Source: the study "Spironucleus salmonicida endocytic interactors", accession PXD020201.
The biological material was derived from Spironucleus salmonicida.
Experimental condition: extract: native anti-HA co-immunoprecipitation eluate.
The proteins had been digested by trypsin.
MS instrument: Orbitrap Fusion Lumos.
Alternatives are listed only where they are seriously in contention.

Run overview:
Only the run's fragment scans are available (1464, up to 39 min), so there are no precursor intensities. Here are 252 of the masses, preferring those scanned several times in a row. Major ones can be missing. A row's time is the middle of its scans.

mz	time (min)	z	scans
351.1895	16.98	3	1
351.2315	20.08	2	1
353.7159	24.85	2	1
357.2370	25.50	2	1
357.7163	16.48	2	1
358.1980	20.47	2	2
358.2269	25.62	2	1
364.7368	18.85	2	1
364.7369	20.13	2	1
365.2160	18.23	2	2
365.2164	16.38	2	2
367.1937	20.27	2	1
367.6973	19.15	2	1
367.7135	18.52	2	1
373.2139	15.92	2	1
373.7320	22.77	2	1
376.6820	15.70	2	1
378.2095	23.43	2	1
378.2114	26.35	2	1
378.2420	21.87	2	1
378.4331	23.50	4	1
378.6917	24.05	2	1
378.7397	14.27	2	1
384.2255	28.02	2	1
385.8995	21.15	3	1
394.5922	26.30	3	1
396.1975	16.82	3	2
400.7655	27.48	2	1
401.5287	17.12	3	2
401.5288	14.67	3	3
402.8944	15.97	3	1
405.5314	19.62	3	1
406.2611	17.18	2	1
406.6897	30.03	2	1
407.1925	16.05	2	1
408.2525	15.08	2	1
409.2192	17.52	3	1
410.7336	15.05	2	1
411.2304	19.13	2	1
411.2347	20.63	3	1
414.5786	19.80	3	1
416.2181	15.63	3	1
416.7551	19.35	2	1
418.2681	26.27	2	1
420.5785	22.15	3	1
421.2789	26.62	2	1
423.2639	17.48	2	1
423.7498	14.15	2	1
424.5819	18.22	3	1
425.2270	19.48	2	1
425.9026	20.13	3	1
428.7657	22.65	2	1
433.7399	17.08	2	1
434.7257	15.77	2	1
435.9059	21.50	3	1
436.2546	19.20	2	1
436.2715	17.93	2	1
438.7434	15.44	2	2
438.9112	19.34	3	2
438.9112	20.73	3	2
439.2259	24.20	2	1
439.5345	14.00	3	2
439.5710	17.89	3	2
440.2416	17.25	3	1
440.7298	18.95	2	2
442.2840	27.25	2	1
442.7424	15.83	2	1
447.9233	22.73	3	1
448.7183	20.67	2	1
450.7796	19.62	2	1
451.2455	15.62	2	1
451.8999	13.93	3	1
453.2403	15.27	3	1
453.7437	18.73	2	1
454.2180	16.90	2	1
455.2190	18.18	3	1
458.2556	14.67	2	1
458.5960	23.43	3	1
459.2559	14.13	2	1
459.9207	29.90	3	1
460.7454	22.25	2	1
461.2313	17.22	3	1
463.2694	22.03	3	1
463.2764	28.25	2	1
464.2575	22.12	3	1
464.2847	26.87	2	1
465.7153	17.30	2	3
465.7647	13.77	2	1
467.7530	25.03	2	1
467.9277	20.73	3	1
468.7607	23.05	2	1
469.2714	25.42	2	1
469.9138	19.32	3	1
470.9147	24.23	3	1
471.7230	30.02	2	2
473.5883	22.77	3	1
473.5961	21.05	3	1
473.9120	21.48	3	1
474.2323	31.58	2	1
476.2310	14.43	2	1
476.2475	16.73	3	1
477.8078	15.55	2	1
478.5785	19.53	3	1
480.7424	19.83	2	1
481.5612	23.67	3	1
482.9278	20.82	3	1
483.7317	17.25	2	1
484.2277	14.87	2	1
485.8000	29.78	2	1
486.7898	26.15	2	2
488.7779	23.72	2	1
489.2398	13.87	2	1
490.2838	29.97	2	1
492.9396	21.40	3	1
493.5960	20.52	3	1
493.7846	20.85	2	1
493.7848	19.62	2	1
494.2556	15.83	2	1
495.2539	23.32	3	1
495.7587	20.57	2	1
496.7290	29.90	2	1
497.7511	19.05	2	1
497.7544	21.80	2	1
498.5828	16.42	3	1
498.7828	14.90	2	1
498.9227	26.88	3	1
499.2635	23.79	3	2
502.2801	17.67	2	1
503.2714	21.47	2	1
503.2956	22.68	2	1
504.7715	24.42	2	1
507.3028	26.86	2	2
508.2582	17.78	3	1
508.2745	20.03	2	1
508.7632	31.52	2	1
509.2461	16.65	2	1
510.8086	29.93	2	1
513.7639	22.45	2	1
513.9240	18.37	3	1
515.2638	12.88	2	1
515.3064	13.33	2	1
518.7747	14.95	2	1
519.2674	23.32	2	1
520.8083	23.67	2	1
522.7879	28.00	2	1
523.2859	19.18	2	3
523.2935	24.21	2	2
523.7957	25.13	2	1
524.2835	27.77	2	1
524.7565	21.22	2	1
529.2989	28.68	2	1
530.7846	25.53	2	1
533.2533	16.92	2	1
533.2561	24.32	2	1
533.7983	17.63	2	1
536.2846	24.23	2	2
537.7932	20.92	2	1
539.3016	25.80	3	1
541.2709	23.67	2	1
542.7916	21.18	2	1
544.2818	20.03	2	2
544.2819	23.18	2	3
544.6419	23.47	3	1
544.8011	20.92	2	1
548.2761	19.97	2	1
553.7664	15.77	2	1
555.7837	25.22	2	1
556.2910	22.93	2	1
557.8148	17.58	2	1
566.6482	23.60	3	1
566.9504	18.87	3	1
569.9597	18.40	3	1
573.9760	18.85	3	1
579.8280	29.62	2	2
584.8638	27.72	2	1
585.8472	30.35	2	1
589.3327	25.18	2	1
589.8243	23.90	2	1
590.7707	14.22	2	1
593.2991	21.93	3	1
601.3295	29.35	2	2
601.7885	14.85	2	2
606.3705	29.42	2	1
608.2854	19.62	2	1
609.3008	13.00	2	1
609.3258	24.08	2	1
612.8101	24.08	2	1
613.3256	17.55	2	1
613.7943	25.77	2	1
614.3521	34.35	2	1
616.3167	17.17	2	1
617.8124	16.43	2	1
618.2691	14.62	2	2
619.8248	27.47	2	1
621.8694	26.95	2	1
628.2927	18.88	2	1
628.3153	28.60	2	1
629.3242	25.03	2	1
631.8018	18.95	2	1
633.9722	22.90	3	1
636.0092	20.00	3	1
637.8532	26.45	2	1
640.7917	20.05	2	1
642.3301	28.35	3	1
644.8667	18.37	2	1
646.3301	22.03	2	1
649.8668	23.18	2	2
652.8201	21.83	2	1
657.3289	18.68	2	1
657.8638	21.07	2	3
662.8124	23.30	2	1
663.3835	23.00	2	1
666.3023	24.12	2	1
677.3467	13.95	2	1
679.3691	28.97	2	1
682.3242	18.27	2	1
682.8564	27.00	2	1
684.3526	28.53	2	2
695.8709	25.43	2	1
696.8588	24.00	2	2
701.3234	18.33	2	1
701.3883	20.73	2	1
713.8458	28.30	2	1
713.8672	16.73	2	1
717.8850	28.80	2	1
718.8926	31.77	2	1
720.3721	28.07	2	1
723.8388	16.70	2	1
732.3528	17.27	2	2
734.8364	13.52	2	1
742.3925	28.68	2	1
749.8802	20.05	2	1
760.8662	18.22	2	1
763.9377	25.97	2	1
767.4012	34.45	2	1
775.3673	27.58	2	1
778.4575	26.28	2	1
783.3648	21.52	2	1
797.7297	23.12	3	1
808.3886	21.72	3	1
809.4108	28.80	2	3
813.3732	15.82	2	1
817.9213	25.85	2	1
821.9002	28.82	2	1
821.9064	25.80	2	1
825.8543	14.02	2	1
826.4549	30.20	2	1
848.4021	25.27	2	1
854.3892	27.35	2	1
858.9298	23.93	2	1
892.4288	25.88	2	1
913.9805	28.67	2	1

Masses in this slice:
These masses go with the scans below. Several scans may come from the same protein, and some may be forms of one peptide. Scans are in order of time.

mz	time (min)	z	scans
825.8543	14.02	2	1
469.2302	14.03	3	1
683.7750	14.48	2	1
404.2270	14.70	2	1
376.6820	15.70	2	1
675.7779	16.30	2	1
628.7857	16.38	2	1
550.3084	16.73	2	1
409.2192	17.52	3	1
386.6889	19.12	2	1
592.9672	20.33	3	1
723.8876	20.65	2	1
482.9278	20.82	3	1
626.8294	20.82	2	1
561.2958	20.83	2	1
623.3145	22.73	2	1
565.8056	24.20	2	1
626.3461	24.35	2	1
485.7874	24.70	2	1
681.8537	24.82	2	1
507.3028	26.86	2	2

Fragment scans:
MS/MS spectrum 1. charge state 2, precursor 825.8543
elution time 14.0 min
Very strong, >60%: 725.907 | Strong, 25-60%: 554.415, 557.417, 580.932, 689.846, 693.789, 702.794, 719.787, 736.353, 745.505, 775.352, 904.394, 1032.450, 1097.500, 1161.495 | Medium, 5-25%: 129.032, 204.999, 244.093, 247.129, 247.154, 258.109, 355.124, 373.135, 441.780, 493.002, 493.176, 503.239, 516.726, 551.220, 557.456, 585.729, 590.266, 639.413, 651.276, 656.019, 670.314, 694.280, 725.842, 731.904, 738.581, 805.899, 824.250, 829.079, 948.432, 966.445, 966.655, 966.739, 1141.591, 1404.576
Peak assignments:
247.129	y2 +VE
503.239	b5
590.266	b6 +S
775.352	b9 +GGA
904.394	b10 +E
1032.450	b11 +Q
516.726	b11 2+
1161.495	b12 +E
1404.576	b14 +QD
702.794	b14 2+
1097.500	b12-CH4SO
693.789	b14-H2O 2+
694.280	b14-NH3 2+
258.109	internal GAE
355.124	internal EQD-H2O
373.135	internal EQD
Rank 1: AGRAM(+15.99)SGGAEQEQDVE
Assignment confidence: 90%
Protein: TCP-1 chaperonin subunit zeta (SS50377_10827, V6LZ13)

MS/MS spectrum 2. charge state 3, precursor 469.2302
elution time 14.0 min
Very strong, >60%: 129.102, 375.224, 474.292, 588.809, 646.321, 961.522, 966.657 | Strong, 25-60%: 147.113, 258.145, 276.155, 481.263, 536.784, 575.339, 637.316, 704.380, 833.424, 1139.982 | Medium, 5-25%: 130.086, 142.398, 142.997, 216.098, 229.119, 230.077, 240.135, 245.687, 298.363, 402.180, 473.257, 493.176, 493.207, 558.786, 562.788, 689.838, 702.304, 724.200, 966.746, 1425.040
Peak assignments:
147.113	y1 +K
276.155	y2 +E
375.224	y3 +V
474.292	y4 +V
575.339	y5 +T
704.380	y6 +E
833.424	y7 +E
961.522	y8 +K
481.263	y8 2+
588.809	y10 2+ +SQ
646.321	y11 2+ +D
230.077	b3 +GGD
702.304	b7
129.102	y1-H2O
130.086	y1-NH3
258.145	y2-H2O
536.784	y9-NH3 2+
637.316	y11-H2O 2+
216.098	internal SQ
229.119	internal VE
Rank 1: GGDSQKEETVVEK
Assignment confidence: 99%
Protein: non-specific serine/threonine protein kinase (SS50377_12673, V6LR92)

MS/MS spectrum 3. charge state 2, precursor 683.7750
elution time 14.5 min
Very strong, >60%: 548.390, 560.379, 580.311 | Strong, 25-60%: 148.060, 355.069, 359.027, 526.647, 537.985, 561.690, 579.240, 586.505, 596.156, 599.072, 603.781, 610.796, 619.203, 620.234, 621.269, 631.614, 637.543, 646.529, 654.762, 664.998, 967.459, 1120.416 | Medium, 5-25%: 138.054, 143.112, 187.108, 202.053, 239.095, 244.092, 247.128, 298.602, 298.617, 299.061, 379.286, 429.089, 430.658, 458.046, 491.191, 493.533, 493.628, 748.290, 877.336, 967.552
Compared with scan 1, this peptide measures about 284.16 Da lighter. Recurring here: scan 1's y2. Moved by the same mass: that scan's b9 to 491.191 (b6 here), b10 to 620.234 (b7 here), b11 to 748.290 (b8 here), b12 to 877.336 (b9 here), b14 to 1120.416 (b11 here).
Peak assignments:
148.060	y1 +E
247.128	y2 +V
491.191	b6
620.234	b7 +E
748.290	b8 +Q
877.336	b9 +E
1120.416	b11 +QD
Rank 1: AM(+15.99)SGGAEQEQDVE
Assignment confidence: 90%
Protein: TCP-1 chaperonin subunit zeta (SS50377_10827, V6LZ13)

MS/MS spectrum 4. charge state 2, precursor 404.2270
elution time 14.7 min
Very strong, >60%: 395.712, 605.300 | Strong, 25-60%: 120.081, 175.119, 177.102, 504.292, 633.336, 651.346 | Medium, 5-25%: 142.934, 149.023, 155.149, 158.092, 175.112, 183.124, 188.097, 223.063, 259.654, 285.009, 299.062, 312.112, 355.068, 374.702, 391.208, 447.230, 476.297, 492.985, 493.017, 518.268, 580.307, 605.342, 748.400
Peak assignments: none made
Rank 1: unidentified

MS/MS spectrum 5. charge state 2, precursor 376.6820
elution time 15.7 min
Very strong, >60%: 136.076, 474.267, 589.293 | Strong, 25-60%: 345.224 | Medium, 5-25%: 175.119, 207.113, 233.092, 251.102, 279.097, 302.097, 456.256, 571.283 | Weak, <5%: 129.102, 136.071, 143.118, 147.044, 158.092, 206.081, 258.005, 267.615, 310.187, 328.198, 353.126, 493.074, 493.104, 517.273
Peak assignments: none made
Rank 1: unknown

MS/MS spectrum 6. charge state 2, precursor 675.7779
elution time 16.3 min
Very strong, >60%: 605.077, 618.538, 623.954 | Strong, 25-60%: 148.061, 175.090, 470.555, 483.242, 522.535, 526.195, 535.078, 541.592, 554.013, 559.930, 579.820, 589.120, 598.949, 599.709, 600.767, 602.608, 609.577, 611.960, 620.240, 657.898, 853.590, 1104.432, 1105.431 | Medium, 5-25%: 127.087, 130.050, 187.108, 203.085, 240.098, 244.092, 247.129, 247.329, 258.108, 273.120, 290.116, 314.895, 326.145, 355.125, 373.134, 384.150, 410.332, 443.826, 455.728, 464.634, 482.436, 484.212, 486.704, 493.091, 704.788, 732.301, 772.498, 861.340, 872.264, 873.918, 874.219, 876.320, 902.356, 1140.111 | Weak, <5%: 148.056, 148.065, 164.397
Against scan 3, this peptide measures about 15.99 Da lighter. Shared peaks include that scan's y1 and y2. Moved by the same mass: that scan's b8 to 732.301, b9 to 861.340, b11 to 1104.432.
Peak assignments:
148.061	y1 +E
247.129	y2 +V
203.085	b2 +AM
290.116	b3 +S
732.301	b8
861.340	b9 +E
1104.432	b11 +QD
130.050	y1-H2O
175.090	a2
1105.431	b11 13C
Rank 1: AMSGGAEQEQDVE
Assignment confidence: 90%
Protein: TCP-1 chaperonin subunit zeta (SS50377_10827, V6LZ13)

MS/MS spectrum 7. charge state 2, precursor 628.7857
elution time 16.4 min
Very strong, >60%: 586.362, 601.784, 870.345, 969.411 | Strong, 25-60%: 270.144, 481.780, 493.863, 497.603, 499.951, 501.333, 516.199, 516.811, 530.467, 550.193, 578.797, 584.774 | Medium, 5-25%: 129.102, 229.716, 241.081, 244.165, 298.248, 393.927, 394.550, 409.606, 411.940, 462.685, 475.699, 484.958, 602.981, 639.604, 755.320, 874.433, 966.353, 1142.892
Peak assignments:
755.320	y6
870.345	y7 +D
969.411	y8 +V
129.102	y1-H2O
270.144	b3-H2O
Rank 1: STVVDSDEYNK
Assignment confidence: 90%
Protein: Chaperone protein DnaJ (SS50377_16409, V6LGZ6)

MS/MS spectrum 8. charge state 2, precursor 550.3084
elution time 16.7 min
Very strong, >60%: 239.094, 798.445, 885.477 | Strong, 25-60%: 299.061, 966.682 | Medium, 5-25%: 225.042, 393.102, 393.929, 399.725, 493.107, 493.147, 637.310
Peak assignments:
798.445	y7
399.725	y7 2+
885.477	y8 +S
Rank 1: ITSPQQNIAK
Assignment confidence: 60%
Protein: EF-hand domain-containing protein (SS50377_17564, V6LE65), if the peptide is right

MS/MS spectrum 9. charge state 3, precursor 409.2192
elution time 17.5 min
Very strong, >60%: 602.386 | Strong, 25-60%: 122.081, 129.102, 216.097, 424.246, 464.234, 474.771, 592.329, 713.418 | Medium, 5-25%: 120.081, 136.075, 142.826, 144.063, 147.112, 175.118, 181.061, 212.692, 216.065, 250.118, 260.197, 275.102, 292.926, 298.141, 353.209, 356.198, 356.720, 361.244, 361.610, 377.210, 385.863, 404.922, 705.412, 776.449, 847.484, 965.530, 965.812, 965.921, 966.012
Peak assignments:
147.112	y1 +K
464.234	y4 +DTT
592.329	y5 +K
705.412	y6 +L
353.209	y6 2+
776.449	y7 +A
847.484	y8 +A
424.246	y8 2+
474.771	y9 2+ +T
129.102	y1-H2O
250.118	a2
136.075	Y immonium
Rank 1: NYTAALKDTTK
Assignment confidence: 99%
Protein: Chaperone protein DnaJ (SS50377_16409, V6LGZ6)

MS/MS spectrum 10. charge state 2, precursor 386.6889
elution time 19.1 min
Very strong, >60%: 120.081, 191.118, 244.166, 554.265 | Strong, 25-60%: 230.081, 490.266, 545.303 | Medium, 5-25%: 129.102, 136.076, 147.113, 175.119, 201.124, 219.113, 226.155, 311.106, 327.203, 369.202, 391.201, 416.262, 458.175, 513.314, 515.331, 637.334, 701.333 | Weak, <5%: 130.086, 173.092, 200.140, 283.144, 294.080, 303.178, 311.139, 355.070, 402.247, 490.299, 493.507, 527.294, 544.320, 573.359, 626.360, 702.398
Peak assignments: none made
Rank 1: unknown

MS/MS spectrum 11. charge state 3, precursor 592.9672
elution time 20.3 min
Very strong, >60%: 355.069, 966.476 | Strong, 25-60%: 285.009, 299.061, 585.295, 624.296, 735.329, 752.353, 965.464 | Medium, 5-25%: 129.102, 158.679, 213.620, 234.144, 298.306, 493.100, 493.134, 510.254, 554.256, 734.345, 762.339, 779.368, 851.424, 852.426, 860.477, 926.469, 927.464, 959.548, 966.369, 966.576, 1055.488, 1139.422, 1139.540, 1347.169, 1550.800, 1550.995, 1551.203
Peak assignments:
234.144	y2 +SK
510.254	y4 +EF
624.296	y5 +N
752.353	y6 +Q
851.424	y7 +V
965.464	y8 +N
585.295	b5
926.469	b8 +VQN
129.102	y1-H2O
734.345	y6-H2O
735.329	y6-NH3
852.426	y7 13C
927.464	b8 13C
Rank 1: LKDNNVQNVQNEFSK
Assignment confidence: 99%
Protein: Uncharacterized protein (SS50377_12436, V6LS96)

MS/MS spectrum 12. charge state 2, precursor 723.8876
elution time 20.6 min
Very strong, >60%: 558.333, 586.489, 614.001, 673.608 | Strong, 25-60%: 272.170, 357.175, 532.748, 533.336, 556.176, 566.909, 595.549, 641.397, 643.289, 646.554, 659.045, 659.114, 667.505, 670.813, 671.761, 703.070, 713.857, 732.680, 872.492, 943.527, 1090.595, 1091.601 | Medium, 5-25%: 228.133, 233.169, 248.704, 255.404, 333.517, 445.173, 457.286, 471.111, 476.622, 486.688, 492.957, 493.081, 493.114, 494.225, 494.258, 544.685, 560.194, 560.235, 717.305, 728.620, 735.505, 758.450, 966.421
Peak assignments:
272.170	y2 +PR
457.286	y4 +GK
558.333	y5 +T
758.450	y7 +TV
872.492	y8 +N
943.527	y9 +A
1090.595	y10 +F
228.133	b2 +LN
357.175	b3 +E
1091.601	y10 13C
Rank 1: LNEFANTVTGKPR
Assignment confidence: 99%
Protein: TCP-1 chaperonin subunit zeta (SS50377_10827, V6LZ13)

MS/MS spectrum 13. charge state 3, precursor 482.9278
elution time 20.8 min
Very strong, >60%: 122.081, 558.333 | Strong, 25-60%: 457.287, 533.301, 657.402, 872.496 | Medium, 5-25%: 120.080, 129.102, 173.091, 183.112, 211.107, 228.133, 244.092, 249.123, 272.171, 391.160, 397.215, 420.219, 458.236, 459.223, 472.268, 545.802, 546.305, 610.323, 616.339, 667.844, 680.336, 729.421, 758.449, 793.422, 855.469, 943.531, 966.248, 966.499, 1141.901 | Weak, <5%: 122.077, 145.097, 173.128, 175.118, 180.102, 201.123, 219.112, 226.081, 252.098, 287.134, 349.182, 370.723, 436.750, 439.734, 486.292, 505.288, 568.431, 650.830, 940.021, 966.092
Same neutral mass as scan 12, in a different charge state and at about the same time. Shared peaks include that scan's b2, y2, y4, y5, y7, y8 and y9.
Peak assignments:
175.118	y1 +R
272.171	y2 +P
457.287	y4 +GK
558.333	y5 +T
657.402	y6 +V
758.449	y7 +T
872.496	y8 +N
436.750	y8 2+
943.531	y9 +A
472.268	y9 2+
545.802	y10 2+ +F
610.323	y11 2+ +E
228.133	b2 +LN
370.723	y7-H2O 2+
855.469	y8-NH3
211.107	b2-NH3
173.128	internal TV-CO
183.112	internal TV-H2O
201.123	internal TV
219.112	internal FA
226.081	internal NE-H2O
244.092	internal NE
287.134	internal ANT
391.160	internal NEF
120.080	F immonium
546.305	y10 2+ 13C
Rank 1: LNEFANTVTGKPR
Assignment confidence: 99%
Protein: TCP-1 chaperonin subunit zeta (SS50377_10827, V6LZ13)

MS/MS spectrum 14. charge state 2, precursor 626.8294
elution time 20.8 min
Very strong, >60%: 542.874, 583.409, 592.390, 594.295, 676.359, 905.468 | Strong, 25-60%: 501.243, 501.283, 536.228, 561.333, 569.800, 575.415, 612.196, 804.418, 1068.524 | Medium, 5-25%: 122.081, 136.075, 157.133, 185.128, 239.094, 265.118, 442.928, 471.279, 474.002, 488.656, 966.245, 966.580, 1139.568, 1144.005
Peak assignments:
561.333	y5
676.359	y6 +D
804.418	y7 +Q
905.468	y8 +T
1068.524	y9 +Y
1139.568	y10 +A
185.128	b2 +LA
157.133	a2
136.075	Y immonium
Rank 1: LAYTQDSVVTR
Assignment confidence: 99%
Protein: EF-hand domain-containing protein (SS50377_17564, V6LE65)

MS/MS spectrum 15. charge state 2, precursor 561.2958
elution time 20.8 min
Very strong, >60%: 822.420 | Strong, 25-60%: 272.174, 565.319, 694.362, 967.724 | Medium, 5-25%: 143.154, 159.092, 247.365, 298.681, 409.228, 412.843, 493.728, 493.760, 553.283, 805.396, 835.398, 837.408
Peak assignments:
272.174	y2 +PR
409.228	y3 +H
565.319	y5 +GV
694.362	y6 +E
822.420	y7 +Q
805.396	y7-NH3
159.092	W immonium
Rank 1: WLQEGVHPR
Assignment confidence: 98%
Protein: TCP-1 chaperonin subunit zeta (SS50377_10827, V6LZ13)

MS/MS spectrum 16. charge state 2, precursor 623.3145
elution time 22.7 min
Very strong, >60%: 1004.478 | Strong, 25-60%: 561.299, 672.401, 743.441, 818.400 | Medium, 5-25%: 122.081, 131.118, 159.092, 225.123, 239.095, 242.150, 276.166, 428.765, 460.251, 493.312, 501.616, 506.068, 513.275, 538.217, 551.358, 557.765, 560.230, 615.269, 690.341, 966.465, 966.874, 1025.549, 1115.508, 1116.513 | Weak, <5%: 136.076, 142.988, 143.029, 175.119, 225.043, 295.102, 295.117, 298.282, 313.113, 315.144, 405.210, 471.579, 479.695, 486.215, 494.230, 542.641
Peak assignments:
175.119	y1 +R
276.166	y2 +T
405.210	y3 +E
561.299	y5 +GV
690.341	y6 +E
818.400	y7 +Q
1004.478	y8 +W
242.150	b2 +IQ
494.230	y8-NH3 2+
1115.508	y9-NH3
557.765	y9-H2O 2+
225.123	b2-NH3
315.144	internal QW
159.092	W immonium
1116.513	y9-NH3 13C
Rank 1: IQWQEGVETR
Assignment confidence: 99%
Protein: Uncharacterized protein (SS50377_12436, V6LS96)

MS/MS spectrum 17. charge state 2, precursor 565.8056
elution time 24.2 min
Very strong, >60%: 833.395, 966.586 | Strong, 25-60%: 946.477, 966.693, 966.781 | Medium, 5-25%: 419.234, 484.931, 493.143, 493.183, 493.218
Peak assignments:
833.395	y7
946.477	y8 +I
Rank 1: AIIDQLENSK
Assignment confidence: 60%
Protein: Uncharacterized protein (SS50377_12436, V6LS96), if the peptide is right

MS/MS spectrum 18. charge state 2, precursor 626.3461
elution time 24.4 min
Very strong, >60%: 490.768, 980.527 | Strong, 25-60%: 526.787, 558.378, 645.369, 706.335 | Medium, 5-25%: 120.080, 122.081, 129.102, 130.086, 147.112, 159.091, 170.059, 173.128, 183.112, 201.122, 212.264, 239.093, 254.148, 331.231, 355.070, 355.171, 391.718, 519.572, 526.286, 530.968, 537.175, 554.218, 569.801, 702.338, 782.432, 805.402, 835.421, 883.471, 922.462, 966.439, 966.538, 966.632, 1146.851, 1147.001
Peak assignments:
147.112	y1 +K
331.231	y3 +LA
645.369	y5 +WQ
782.432	y6 +H
391.718	y6 2+
883.471	y7 +T
980.527	y8 +P
490.768	y8 2+
526.286	y9 2+ +A
569.801	y10 2+ +S
201.122	b2 +LS
129.102	y1-H2O
130.086	y1-NH3
183.112	b2-H2O
254.148	b3-H2O
173.128	a2
159.091	W immonium
Rank 1: LSAPTHWQLAK
Assignment confidence: 99%
Protein: 40S ribosomal protein S4 (SS50377_14455, V6LN06)

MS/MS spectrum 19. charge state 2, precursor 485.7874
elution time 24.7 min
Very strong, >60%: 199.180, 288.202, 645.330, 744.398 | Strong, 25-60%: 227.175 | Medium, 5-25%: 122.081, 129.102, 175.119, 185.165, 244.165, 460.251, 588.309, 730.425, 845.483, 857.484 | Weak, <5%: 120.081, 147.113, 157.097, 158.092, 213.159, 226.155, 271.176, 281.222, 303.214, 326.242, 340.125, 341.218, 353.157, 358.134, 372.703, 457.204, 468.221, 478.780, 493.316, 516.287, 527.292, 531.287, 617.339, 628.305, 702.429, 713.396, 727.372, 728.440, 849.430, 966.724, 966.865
Peak assignments:
175.119	y1 +R
288.202	y2 +L
460.251	y4 +GD
531.287	y5 +A
588.309	y6 +G
645.330	y7 +G
744.398	y8 +V
372.703	y8 2+
857.484	y9 +L
227.175	b2 +LL
326.242	b3 +V
158.092	y1-NH3
271.176	y2-NH3
628.305	y7-NH3
727.372	y8-NH3
493.316	b6-H2O
199.180	a2
129.102	internal VG-CO
157.097	internal VG
185.165	internal LV-CO
213.159	internal LV
Rank 1: LLVGGAGDLR
Assignment confidence: 99%
Protein: TCP-1 chaperonin subunit zeta (SS50377_10827, V6LZ13)

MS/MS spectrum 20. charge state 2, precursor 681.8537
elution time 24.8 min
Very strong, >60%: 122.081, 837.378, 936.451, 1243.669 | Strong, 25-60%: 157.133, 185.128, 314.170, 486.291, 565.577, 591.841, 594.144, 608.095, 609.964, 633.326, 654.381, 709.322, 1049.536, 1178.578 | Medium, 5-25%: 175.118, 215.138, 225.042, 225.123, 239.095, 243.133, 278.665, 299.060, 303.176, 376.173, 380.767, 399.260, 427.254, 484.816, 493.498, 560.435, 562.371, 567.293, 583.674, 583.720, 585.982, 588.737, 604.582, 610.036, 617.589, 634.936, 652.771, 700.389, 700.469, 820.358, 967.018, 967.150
Peak assignments:
175.118	y1 +R
303.176	y2 +Q
709.322	y5 +NYE
837.378	y6 +Q
936.451	y7 +V
1049.536	y8 +I
1178.578	y9 +E
185.128	b2 +AL
314.170	b3 +E
427.254	b4 +I
654.381	b6 +VQ
820.358	y6-NH3
157.133	a2
399.260	a4
Rank 1: ALEIVQNYEQR
Assignment confidence: 99%
Protein: Chaperone protein DnaJ (SS50377_16409, V6LGZ6)

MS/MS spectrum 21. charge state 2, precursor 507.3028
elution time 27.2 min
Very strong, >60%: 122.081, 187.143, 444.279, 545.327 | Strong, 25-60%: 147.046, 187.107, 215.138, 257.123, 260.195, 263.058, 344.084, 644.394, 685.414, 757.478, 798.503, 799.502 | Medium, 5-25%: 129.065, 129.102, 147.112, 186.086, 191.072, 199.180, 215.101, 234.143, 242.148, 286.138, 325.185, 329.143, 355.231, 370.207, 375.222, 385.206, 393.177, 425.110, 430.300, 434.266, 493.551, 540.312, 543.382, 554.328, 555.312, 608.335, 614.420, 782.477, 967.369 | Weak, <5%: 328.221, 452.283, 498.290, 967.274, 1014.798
Peak assignments:
147.112	y1 +K
260.195	y2 +I
375.222	y3 +D
545.327	y5 +GL
644.394	y6 +V
757.478	y7 +L
129.065	b2 +AG
257.123	b3 +Q
370.207	b4 +L
129.102	y1-H2O
434.266	y8-H2O 2+
498.290	prec-H2O 2+
286.138	internal GLD
385.206	internal VGLD
Rank 1: AGQLVGLDIK
Assignment confidence: 98%
Protein: TCP-1 chaperonin subunit zeta (SS50377_10827, V6LZ13)

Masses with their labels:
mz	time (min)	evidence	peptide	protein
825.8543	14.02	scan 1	AGRAM(+15.99)SGGAEQEQDVE	TCP-1 chaperonin subunit zeta (V6LZ13)
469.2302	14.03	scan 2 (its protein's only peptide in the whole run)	GGDSQKEETVVEK	non-specific serine/threonine protein kinase (V6LR92) (rests on one peptide)
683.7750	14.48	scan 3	AM(+15.99)SGGAEQEQDVE	TCP-1 chaperonin subunit zeta (V6LZ13)
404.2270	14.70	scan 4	not assigned	-
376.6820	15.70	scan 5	not assigned	-
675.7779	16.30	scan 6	AMSGGAEQEQDVE	TCP-1 chaperonin subunit zeta (V6LZ13)
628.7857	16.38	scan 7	STVVDSDEYNK	Chaperone protein DnaJ (V6LGZ6)
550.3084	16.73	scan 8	ITSPQQNIAK (uncertain)	EF-hand domain-containing protein (V6LE65), if the peptide is right
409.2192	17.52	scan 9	NYTAALKDTTK	Chaperone protein DnaJ (V6LGZ6)
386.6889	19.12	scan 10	not assigned	-
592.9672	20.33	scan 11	LKDNNVQNVQNEFSK	Uncharacterized protein (V6LS96)
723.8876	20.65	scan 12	LNEFANTVTGKPR	TCP-1 chaperonin subunit zeta (V6LZ13)
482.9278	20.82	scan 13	LNEFANTVTGKPR	TCP-1 chaperonin subunit zeta (V6LZ13)
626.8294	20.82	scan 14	LAYTQDSVVTR	EF-hand domain-containing protein (V6LE65)
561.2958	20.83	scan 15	WLQEGVHPR	TCP-1 chaperonin subunit zeta (V6LZ13)
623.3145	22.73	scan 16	IQWQEGVETR	Uncharacterized protein (V6LS96)
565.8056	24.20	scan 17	AIIDQLENSK (uncertain)	Uncharacterized protein (V6LS96), if the peptide is right
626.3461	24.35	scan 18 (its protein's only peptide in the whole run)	LSAPTHWQLAK	40S ribosomal protein S4 (V6LN06) (rests on one peptide)
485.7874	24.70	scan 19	LLVGGAGDLR	TCP-1 chaperonin subunit zeta (V6LZ13)
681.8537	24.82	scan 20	ALEIVQNYEQR	Chaperone protein DnaJ (V6LGZ6)
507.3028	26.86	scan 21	AGQLVGLDIK	TCP-1 chaperonin subunit zeta (V6LZ13)

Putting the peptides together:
- Scans 1, 3, 6, 12, 13, 15, 19 and 21: 6 peptides of TCP-1 chaperonin subunit zeta (SS50377_10827, V6LZ13). These scans cover residues 46-55, 109-117, 425-437, 475-484 and 526-541 of its 541 residues.
- Scans 7, 9 and 20: 3 peptides of Chaperone protein DnaJ (SS50377_16409, V6LGZ6). These scans cover residues 52-62, 116-126 and 468-478 of its 606 residues.
- Scans 11 and 16: 2 peptides of Uncharacterized protein (SS50377_12436, V6LS96). These scans cover residues 306-320 and 361-370 of its 426 residues. Scan 17 may belong here too.